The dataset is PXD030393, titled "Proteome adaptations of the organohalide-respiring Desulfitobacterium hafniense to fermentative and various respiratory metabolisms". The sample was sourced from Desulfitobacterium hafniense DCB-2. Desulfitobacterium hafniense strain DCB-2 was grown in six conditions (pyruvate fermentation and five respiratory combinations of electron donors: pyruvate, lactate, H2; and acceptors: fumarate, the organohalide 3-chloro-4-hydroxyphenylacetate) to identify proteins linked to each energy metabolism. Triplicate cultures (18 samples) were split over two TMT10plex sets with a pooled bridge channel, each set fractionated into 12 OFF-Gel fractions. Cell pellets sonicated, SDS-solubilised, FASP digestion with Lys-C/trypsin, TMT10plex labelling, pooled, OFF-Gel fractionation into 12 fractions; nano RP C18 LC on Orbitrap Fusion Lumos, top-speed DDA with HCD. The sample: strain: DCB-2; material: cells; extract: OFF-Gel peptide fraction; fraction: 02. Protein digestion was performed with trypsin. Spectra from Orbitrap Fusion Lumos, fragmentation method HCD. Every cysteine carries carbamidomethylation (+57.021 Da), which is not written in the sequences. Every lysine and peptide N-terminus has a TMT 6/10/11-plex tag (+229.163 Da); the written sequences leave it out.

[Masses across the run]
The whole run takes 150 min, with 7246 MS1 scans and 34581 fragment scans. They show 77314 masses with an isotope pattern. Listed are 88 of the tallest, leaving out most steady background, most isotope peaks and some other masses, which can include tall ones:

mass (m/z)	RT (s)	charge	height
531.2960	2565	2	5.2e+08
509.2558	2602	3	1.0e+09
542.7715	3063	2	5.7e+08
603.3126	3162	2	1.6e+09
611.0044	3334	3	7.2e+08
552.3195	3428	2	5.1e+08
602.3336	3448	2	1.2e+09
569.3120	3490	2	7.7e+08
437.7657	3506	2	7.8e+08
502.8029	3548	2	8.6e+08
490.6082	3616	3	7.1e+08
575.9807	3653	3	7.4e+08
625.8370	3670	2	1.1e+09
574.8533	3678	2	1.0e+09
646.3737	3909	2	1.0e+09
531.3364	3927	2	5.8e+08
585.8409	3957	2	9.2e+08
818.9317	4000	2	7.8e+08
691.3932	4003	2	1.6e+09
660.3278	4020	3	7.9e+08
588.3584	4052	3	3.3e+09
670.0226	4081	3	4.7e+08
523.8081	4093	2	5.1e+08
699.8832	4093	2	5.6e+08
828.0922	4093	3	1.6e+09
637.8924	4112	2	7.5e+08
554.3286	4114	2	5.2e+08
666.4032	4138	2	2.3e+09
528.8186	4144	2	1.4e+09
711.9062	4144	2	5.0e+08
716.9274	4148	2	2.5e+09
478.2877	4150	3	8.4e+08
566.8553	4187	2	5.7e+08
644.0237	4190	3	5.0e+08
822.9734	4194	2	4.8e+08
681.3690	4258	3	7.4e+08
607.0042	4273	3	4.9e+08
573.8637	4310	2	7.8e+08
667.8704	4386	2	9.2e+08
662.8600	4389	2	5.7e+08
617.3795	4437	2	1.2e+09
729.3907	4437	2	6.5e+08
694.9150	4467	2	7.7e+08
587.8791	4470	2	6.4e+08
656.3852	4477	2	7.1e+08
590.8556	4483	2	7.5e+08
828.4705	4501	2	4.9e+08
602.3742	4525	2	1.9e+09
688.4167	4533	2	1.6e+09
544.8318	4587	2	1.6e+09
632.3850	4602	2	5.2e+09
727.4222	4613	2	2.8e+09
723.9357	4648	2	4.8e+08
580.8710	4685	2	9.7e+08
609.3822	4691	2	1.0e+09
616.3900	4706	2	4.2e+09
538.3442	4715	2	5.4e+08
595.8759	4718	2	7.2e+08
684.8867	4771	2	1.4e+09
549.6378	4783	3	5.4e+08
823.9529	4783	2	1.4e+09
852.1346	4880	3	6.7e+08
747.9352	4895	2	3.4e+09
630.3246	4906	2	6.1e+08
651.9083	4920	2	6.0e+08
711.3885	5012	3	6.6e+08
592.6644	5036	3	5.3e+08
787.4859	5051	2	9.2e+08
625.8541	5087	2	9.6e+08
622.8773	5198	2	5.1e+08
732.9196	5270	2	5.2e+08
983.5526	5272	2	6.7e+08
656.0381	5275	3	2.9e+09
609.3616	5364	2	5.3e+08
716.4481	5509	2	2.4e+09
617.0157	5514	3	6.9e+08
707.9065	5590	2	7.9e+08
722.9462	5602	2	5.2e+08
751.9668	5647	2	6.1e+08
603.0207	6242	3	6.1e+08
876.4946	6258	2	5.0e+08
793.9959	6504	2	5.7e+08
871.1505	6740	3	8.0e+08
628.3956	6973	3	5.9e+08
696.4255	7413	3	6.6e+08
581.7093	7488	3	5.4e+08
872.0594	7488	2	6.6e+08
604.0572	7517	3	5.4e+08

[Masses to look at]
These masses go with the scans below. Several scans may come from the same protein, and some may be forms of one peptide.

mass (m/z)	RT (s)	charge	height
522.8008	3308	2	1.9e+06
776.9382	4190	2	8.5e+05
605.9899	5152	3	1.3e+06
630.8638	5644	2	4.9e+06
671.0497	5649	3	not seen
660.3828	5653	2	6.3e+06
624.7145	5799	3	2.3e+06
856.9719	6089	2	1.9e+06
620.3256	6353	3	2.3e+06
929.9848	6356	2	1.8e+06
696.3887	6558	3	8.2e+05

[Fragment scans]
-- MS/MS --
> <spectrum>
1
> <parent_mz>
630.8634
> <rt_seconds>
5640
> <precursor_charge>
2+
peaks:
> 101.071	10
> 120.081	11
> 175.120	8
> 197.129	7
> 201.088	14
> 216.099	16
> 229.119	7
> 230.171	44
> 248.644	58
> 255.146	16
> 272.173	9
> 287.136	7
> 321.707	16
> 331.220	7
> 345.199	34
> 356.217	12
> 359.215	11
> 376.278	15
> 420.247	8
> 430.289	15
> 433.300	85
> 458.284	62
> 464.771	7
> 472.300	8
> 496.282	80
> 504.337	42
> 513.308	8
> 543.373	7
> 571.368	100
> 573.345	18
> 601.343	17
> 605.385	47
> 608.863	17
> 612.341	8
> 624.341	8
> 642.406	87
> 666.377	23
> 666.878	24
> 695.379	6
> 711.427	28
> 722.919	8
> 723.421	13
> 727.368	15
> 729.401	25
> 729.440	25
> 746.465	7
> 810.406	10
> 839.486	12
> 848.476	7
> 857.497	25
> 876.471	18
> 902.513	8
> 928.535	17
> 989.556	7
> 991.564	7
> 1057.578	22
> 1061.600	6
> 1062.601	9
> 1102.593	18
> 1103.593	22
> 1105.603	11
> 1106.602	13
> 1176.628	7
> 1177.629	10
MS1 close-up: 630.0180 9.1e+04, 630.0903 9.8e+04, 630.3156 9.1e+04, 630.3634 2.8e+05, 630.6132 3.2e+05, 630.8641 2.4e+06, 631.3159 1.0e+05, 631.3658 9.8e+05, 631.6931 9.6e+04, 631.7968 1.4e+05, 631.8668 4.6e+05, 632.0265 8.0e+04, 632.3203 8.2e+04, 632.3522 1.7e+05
Fragment annotation:
mz,ion
175.120,y1
272.173,y2
902.513,y7
359.215,b1
472.300,b2
601.343,b3
729.401,b4
876.471,b5
989.556,b6
255.146,y2-NH3
331.220,a1
573.345,a3
848.476,a5
101.071,immonium Q
120.081,immonium F
230.171,tag ion
Candidate sequences:
- ELEQFLPR (0.90)
Source protein: Methyltransferase domain-containing protein (Dhaf_4259, B8FUJ4)

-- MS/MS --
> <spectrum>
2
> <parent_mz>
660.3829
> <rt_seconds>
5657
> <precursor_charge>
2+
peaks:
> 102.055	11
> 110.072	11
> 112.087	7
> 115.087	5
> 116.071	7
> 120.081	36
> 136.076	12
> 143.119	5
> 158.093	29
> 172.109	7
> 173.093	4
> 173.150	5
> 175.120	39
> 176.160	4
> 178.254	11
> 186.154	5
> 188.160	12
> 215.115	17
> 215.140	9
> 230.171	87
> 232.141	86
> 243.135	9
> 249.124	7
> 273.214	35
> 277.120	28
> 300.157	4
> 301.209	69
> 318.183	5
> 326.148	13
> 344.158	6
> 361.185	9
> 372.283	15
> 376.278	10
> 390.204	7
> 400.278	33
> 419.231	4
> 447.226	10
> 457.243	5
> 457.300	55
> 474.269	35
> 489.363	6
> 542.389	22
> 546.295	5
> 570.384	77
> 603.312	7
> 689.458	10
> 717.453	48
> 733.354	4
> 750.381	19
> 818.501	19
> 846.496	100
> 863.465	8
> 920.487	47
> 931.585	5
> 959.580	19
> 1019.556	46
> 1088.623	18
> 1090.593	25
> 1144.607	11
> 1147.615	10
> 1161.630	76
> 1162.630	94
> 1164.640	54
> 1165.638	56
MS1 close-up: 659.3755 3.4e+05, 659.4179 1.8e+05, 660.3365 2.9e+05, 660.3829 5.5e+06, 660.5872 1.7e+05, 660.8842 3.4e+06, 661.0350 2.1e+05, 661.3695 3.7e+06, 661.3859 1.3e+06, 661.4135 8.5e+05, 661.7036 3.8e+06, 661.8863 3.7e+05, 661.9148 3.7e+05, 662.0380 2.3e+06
Fragment annotation:
mz,ion
175.120,y1
232.141,y2
361.185,y3
474.269,y4
603.312,y5
750.381,y6
863.465,y7
920.487,y8
1019.556,y9
301.209,b1
400.278,b2
457.300,b3
570.384,b4
717.453,b5
846.496,b6
959.580,b7
1088.623,b8
158.093,y1-NH3
215.115,y2-NH3
344.158,y3-NH3
457.243,y4-NH3
733.354,y6-NH3
273.214,a1
372.283,a2
542.389,a4
689.458,a5
818.501,a6
931.585,a7
215.140,int. EI-CO
243.135,int. EI
249.124,int. FE-CO
277.120,int. FE
300.157,int. IEG
318.183,int. GIF
390.204,int. IFE
447.226,int. GIFE
102.055,immonium E
112.087,immonium R-NH3
120.081,immonium F
230.171,tag ion
Candidate sequences:
- AVGIFEIEGR (0.99)
Source protein: Methyltransferase domain-containing protein (Dhaf_4259, B8FUJ4)

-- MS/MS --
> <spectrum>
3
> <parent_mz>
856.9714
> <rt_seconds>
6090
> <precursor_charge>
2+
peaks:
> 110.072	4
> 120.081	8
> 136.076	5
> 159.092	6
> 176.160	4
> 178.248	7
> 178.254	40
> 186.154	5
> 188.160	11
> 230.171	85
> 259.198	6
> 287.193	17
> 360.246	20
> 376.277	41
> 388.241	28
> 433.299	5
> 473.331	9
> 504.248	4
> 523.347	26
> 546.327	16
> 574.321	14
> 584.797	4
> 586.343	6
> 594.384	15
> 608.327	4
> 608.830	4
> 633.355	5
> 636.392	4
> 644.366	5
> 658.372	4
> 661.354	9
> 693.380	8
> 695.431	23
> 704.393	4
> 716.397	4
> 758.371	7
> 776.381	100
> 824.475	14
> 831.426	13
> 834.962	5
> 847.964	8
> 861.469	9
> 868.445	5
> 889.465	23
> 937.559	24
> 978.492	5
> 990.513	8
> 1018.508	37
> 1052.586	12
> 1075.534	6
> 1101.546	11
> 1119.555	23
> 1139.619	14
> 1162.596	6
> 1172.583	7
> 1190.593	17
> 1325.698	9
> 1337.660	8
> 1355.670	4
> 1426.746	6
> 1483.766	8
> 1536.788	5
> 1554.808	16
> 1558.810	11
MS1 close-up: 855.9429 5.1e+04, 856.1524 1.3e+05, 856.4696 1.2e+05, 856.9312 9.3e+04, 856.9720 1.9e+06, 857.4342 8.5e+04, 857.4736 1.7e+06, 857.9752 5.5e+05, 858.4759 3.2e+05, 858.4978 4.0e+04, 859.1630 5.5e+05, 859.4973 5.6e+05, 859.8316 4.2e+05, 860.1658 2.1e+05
Fragment annotation:
mz,ion
376.277,y1
523.347,y2
594.384,y3
695.431,y4
824.475,y5
937.559,y6
1052.586,y7
1139.619,y8
1325.698,y9
1426.746,y10
287.193,b1
388.241,b2
574.321,b3
661.354,b4
776.381,b5
889.465,b6
1018.508,b7
1119.555,b8
1190.593,b9
1337.660,b10
758.371,b5-H2O
1101.546,b8-H2O
1172.583,b9-H2O
259.198,a1
360.246,a2
546.327,a3
633.355,a4
861.469,a6
990.513,a7
1162.596,a9
847.964,prec-H2O^2
120.081,immonium F
159.092,immonium W
230.171,tag ion
Candidate sequences:
- GTWSDIETAFK (0.99)
Source protein: ATP-dependent helicase/nuclease subunit A (addA, B8FXD7)

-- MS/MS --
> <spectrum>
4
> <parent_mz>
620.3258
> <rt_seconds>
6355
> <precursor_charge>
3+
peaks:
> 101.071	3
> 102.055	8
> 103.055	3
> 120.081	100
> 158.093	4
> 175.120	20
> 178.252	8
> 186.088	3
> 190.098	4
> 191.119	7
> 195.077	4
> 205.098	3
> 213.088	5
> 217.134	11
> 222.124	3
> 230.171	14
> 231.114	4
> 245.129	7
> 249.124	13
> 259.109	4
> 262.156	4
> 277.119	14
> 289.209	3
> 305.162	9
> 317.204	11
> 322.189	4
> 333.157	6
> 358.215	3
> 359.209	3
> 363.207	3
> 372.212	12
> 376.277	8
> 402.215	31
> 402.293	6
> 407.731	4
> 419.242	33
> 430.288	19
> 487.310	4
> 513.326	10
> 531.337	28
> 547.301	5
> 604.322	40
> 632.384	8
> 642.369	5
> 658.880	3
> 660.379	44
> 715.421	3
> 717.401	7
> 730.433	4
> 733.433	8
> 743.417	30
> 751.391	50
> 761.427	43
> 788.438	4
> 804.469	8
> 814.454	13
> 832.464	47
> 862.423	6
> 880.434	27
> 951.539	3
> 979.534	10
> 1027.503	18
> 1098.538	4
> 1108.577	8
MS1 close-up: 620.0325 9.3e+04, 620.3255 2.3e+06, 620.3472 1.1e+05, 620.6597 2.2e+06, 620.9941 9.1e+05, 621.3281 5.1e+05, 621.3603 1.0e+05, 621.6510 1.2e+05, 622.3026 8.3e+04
Fragment annotation:
mz,ion
175.120,y1
322.189,y2
419.242,y3
547.301,y4
604.322,y5
751.391,y6
880.434,y7
1027.503,y8
1098.538,y9
317.204,b1
430.288,b2
531.337,b3
660.379,b4
761.427,b5
832.464,b6
979.534,b7
1108.577,b8
158.093,y1-NH3
305.162,y2-NH3
402.215,y3-NH3
862.423,y7-H2O
513.326,b3-H2O
642.369,b4-H2O
743.417,b5-H2O
814.454,b6-H2O
289.209,a1
402.293,a2
632.384,a4
733.433,a5
804.469,a6
951.539,a7
186.088,int. GQ
205.098,int. FG
217.134,int. PF-CO
245.129,int. PF
249.124,int. FE-CO
259.109,int. FE-H2O
277.119,int. FE
333.157,int. FGQ
101.071,immonium Q
102.055,immonium E
120.081,immonium F
230.171,tag ion
Candidate sequences:
- SLTETAFEFGQPFR (0.99)
Source protein: Methyltransferase domain-containing protein (Dhaf_4259, B8FUJ4)

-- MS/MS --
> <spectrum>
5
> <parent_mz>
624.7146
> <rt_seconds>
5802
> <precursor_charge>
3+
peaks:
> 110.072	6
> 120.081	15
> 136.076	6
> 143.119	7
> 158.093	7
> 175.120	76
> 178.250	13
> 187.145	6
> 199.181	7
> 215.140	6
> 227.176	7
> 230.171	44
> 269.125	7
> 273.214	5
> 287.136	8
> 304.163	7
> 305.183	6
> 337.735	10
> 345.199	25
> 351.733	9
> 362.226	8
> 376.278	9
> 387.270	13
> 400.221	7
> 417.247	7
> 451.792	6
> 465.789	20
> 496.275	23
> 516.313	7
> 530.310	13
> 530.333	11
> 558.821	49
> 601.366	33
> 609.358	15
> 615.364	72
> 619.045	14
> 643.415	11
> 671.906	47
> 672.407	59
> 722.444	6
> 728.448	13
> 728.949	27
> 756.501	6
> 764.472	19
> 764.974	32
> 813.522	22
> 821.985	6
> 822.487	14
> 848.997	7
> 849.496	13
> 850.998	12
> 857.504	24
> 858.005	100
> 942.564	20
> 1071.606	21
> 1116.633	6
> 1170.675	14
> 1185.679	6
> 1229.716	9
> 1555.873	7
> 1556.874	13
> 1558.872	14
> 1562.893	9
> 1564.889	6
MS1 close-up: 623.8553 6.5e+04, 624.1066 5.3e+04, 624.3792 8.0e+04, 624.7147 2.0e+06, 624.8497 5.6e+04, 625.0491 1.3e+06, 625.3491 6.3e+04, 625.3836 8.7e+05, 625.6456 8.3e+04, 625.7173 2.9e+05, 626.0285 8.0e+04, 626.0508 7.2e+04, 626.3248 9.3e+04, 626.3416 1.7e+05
Fragment annotation:
mz,ion
175.120,y1
304.163,y2
417.247,y3
530.333,y4
643.415,y5
756.501,y6
813.522,y7
942.564,y8
1071.606,y9
1170.675,y10
764.472,y11^2
345.199,b1
351.733,b2^2
465.789,b4^2
530.310,b5^2
1116.633,b6
558.821,b6^2
1229.716,b7
615.364,b7^2
671.906,b8^2
728.448,b9^2
158.093,y1-NH3
287.136,y2-NH3
400.221,y3-NH3
199.181,int. LI-CO
227.176,int. LI
230.171,tag ion
672.407,b8^2+i
764.974,y11^2+i
Candidate sequences:
- DKVEEGLILLER (0.99)
Source protein: ATP-dependent helicase/nuclease subunit A (addA, B8FXD7)

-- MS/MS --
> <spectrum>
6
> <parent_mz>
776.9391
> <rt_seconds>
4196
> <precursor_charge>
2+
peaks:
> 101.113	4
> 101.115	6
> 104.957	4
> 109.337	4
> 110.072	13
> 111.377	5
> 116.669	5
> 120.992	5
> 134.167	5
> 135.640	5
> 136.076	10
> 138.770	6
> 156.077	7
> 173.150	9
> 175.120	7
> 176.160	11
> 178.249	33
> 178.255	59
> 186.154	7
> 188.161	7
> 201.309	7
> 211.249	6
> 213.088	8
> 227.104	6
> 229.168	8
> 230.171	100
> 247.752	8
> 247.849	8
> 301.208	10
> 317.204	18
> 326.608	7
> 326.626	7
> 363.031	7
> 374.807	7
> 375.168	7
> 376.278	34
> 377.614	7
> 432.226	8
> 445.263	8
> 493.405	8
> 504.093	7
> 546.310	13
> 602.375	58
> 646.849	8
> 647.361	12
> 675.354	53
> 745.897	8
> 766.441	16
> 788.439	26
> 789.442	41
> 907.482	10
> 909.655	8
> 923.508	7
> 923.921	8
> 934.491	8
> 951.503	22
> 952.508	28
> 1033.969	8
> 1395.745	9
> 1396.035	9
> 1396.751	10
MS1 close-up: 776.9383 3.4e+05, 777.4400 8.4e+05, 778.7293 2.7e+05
Fragment annotation:
mz,ion
376.278,y1
602.375,y3
317.204,b1
445.263,b2
546.310,b3
675.354,b4
788.439,b5
951.503,b6
647.361,a4
923.508,a6
136.076,immonium Y
230.171,tag ion
Candidate sequences:
- SQTELYPEK (0.99)
Source protein: Methyltransferase domain-containing protein (Dhaf_4259, B8FUJ4)

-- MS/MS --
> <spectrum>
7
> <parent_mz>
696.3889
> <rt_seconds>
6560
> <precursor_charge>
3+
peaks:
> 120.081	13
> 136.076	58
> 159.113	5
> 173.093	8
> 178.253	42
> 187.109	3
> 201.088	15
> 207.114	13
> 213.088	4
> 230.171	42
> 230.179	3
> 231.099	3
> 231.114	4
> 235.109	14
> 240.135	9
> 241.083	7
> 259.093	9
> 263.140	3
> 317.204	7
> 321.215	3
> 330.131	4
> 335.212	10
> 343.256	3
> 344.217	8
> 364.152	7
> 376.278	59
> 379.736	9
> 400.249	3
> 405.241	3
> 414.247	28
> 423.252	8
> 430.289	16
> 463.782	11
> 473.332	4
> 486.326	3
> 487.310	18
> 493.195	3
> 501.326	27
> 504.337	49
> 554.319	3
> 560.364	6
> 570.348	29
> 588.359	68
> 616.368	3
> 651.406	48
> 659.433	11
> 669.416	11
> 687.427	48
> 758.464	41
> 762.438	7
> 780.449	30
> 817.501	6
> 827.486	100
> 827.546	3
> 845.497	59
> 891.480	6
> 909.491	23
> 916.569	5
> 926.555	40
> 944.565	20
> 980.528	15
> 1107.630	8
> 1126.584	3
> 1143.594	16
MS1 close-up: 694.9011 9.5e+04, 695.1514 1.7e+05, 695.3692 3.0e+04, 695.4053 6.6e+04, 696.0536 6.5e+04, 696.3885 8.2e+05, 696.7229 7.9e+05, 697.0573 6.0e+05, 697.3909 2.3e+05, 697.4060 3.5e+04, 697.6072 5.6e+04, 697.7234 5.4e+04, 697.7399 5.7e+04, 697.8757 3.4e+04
Fragment annotation:
mz,ion
376.278,y1
504.337,y2
651.406,y3
780.449,y4
909.491,y5
980.528,y6
1143.594,y7
317.204,b1
430.289,b2
501.326,b3
588.359,b4
687.427,b5
758.464,b6
845.497,b7
944.565,b8
1107.630,b9
486.326,y2-H2O
487.310,y2-NH3
762.438,y4-H2O
891.480,y5-H2O
570.348,b4-H2O
669.416,b5-H2O
827.486,b7-H2O
926.555,b8-H2O
473.332,a3
560.364,a4
659.433,a5
817.501,a7
916.569,a8
159.113,int. SV-CO
173.093,int. AE-CO
187.109,int. SV
201.088,int. AE
207.114,int. YA-CO
231.099,int. EE-CO
235.109,int. YA
241.083,int. EE-H2O
259.093,int. EE
263.140,int. VY
330.131,int. AEE
364.152,int. YAE
493.195,int. YAEE
120.081,immonium F
136.076,immonium Y
230.171,tag ion
Candidate sequences:
- SLASVASVYAEEFQK (0.99)
Source protein: ATP-dependent helicase/nuclease subunit A (addA, B8FXD7)

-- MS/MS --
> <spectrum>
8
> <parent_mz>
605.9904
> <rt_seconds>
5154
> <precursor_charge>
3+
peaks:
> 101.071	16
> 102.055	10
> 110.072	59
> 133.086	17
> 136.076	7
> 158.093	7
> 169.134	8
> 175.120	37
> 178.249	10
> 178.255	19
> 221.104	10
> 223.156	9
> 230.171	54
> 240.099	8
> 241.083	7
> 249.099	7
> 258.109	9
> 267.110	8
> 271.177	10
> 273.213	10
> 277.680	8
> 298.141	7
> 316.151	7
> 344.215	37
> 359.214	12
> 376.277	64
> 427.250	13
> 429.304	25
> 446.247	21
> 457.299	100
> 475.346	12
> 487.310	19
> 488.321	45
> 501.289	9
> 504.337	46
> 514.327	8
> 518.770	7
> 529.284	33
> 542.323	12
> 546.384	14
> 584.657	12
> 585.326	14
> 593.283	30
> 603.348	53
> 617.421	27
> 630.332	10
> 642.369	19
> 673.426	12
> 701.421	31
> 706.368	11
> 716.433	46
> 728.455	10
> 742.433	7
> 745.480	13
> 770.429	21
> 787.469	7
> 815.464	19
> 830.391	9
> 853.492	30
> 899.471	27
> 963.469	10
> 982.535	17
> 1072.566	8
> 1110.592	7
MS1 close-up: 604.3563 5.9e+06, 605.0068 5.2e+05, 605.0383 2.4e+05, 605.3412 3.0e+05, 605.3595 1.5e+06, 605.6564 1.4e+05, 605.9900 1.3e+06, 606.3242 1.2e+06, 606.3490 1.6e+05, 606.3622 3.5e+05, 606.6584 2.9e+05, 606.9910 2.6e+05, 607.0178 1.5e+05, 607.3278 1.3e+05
Fragment annotation:
mz,ion
175.120,y1
488.321,y4
603.348,y5
716.433,y6
853.492,y7
427.250,y7^2
982.535,y8
1110.592,y9
359.214,b1
446.247,b2
593.283,b3
706.368,b4
963.469,b6
158.093,y1-NH3
271.177,y2-NH3
529.284,b3-CH4SO
642.369,b4-CH4SO
770.429,b5-CH4SO
899.471,b6-CH4SO
584.657,prec-CH4SO^3
298.141,int. IDS-H2O
316.151,int. IDS
101.071,immonium Q
102.055,immonium E
110.072,immonium H
230.171,tag ion
Candidate sequences:
- ESM(+15.99)LQEHIDSLIR (0.99)
Source protein: ATP-dependent helicase/nuclease subunit A (addA, B8FXD7)

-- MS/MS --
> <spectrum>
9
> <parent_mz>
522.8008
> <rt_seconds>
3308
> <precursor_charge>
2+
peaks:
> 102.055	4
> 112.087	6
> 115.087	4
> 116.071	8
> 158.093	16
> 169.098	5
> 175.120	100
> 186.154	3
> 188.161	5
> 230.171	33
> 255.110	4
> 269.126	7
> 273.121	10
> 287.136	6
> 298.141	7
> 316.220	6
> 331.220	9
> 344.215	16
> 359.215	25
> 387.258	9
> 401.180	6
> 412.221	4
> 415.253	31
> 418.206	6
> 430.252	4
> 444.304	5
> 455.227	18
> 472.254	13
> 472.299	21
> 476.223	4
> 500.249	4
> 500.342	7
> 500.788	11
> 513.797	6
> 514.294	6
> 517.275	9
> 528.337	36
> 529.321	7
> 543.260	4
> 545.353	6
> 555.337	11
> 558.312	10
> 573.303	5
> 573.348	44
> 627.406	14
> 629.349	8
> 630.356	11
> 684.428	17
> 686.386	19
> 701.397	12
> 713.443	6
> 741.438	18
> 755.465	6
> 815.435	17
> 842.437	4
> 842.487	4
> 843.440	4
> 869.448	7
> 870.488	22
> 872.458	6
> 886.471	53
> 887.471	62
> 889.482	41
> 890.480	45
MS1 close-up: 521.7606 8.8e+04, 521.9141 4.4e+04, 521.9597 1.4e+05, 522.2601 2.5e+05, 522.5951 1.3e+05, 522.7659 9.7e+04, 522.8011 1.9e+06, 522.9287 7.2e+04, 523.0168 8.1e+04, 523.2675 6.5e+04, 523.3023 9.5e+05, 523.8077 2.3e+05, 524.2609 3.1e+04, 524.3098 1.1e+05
Fragment annotation:
mz,ion
175.120,y1
472.254,y4
573.303,y5
686.386,y6
359.215,b1
472.299,b2
573.348,b3
741.438,b5
870.488,b6
158.093,y1-NH3
287.136,y2-NH3
455.227,y4-NH3
555.337,b3-H2O
331.220,a1
444.304,a2
545.353,a3
713.443,a5
842.487,a6
513.797,prec-H2O^2
298.141,int. PAE
102.055,immonium E
112.087,immonium R-NH3
230.171,tag ion
514.294,prec-H2O^2+i
Candidate sequences:
- ELTPAER (0.95)
Source protein: ATP-dependent helicase/nuclease subunit A (addA, B8FXD7)
Likely also present: NAIVGADR (2+), giving b2 415.253, y4 418.206, y5 517.275, b3 528.337, b4 627.406, y6 630.356, b5 684.428, y7 701.397, b6 755.465

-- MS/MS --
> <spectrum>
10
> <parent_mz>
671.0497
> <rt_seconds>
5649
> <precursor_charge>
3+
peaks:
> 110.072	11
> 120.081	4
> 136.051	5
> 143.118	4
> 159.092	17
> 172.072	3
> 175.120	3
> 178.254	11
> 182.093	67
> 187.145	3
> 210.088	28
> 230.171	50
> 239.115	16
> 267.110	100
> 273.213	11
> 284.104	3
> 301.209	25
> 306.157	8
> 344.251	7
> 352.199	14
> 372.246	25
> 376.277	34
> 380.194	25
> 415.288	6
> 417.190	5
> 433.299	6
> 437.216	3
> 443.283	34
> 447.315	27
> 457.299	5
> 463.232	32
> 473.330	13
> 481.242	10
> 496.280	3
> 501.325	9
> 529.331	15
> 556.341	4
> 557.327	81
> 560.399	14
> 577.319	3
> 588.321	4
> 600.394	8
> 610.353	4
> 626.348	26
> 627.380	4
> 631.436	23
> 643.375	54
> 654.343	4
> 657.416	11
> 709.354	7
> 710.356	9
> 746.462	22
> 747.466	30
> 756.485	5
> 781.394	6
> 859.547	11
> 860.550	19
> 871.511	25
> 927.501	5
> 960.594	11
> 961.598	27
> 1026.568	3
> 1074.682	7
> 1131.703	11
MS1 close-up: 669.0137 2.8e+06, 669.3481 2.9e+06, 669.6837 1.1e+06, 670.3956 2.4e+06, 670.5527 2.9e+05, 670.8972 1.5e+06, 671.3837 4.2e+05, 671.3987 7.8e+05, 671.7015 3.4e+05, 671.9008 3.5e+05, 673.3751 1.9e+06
Fragment annotation:
mz,ion
376.277,y1
473.330,y2
588.321,b4
927.501,b7
1026.568,b8
110.072,immonium H
120.081,immonium F
230.171,tag ion
Candidate sequences:
- TAEGPIEVHLFDPK (0.90)
Source protein: ATP-dependent helicase/nuclease subunit A (addA, B8FXD7)

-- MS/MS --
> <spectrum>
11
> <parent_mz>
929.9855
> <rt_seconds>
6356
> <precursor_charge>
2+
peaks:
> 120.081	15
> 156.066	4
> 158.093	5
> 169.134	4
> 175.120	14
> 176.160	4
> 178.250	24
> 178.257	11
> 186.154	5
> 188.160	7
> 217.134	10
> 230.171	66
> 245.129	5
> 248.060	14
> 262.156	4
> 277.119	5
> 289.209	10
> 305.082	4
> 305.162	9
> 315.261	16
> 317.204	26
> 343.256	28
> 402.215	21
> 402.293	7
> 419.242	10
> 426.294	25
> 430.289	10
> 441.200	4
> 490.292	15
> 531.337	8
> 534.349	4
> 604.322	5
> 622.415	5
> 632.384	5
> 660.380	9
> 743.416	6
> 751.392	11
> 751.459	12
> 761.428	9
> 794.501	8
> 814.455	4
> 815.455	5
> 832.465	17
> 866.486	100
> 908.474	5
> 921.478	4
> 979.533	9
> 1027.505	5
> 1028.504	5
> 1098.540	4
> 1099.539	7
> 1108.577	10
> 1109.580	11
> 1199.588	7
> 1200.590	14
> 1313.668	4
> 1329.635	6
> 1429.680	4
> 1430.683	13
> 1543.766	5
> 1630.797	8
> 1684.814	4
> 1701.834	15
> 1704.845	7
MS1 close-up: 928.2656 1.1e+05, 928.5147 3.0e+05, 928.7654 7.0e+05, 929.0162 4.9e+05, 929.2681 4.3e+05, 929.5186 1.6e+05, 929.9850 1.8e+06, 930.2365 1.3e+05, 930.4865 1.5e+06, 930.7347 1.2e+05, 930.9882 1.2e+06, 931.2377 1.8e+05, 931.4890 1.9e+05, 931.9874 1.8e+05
The same neutral mass as scan 4, in a different charge state and at about the same time. Recurring here: that scan's b7, b8, y1, y3, y5, y6, y8 and y9.
Fragment annotation:
mz,ion
175.120,y1
419.242,y3
604.322,y5
751.392,y6
1027.505,y8
1098.540,y9
1199.588,y10
1429.680,y12
317.204,b1
430.289,b2
531.337,b3
660.380,b4
761.428,b5
832.465,b6
979.533,b7
1108.577,b8
158.093,y1-NH3
305.162,y2-NH3
402.215,y3-NH3
743.416,b5-H2O
814.455,b6-H2O
289.209,a1
402.293,a2
632.384,a4
921.478,prec-NH3^2
120.081,immonium F
230.171,tag ion
1028.504,y8+i
1109.580,b8+i
Candidate sequences:
- SLTETAFEFGQPFR (0.99)
Source protein: Methyltransferase domain-containing protein (Dhaf_4259, B8FUJ4)

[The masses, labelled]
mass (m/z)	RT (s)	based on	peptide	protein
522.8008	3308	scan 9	ELTPAER	addA
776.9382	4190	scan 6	SQTELYPEK	Methyltransferase domain-containing protein (B8FUJ4)
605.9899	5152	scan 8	ESM(+15.99)LQEHIDSLIR	addA
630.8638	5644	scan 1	ELEQFLPR	Methyltransferase domain-containing protein (B8FUJ4)
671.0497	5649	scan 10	TAEGPIEVHLFDPK	addA
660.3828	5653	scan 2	AVGIFEIEGR	Methyltransferase domain-containing protein (B8FUJ4)
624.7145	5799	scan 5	DKVEEGLILLER	addA
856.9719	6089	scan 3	GTWSDIETAFK	addA
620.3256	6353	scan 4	SLTETAFEFGQPFR	Methyltransferase domain-containing protein (B8FUJ4)
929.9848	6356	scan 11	SLTETAFEFGQPFR	Methyltransferase domain-containing protein (B8FUJ4)
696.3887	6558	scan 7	SLASVASVYAEEFQK	addA

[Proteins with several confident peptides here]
- Scans 1, 2, 4, 6 and 11: 4 peptides of Methyltransferase domain-containing protein (Dhaf_4259, B8FUJ4). These scans cover residues 112-119, 131-139, 163-176 and 222-231 of its 232 residues.
- Scans 3, 5, 7, 8, 9 and 10: 6 peptides of ATP-dependent helicase/nuclease subunit A (addA, B8FXD7). These scans cover residues 225-236, 271-281, 533-546, 641-655, 1199-1205 and 1234-1246 of its 1392 residues.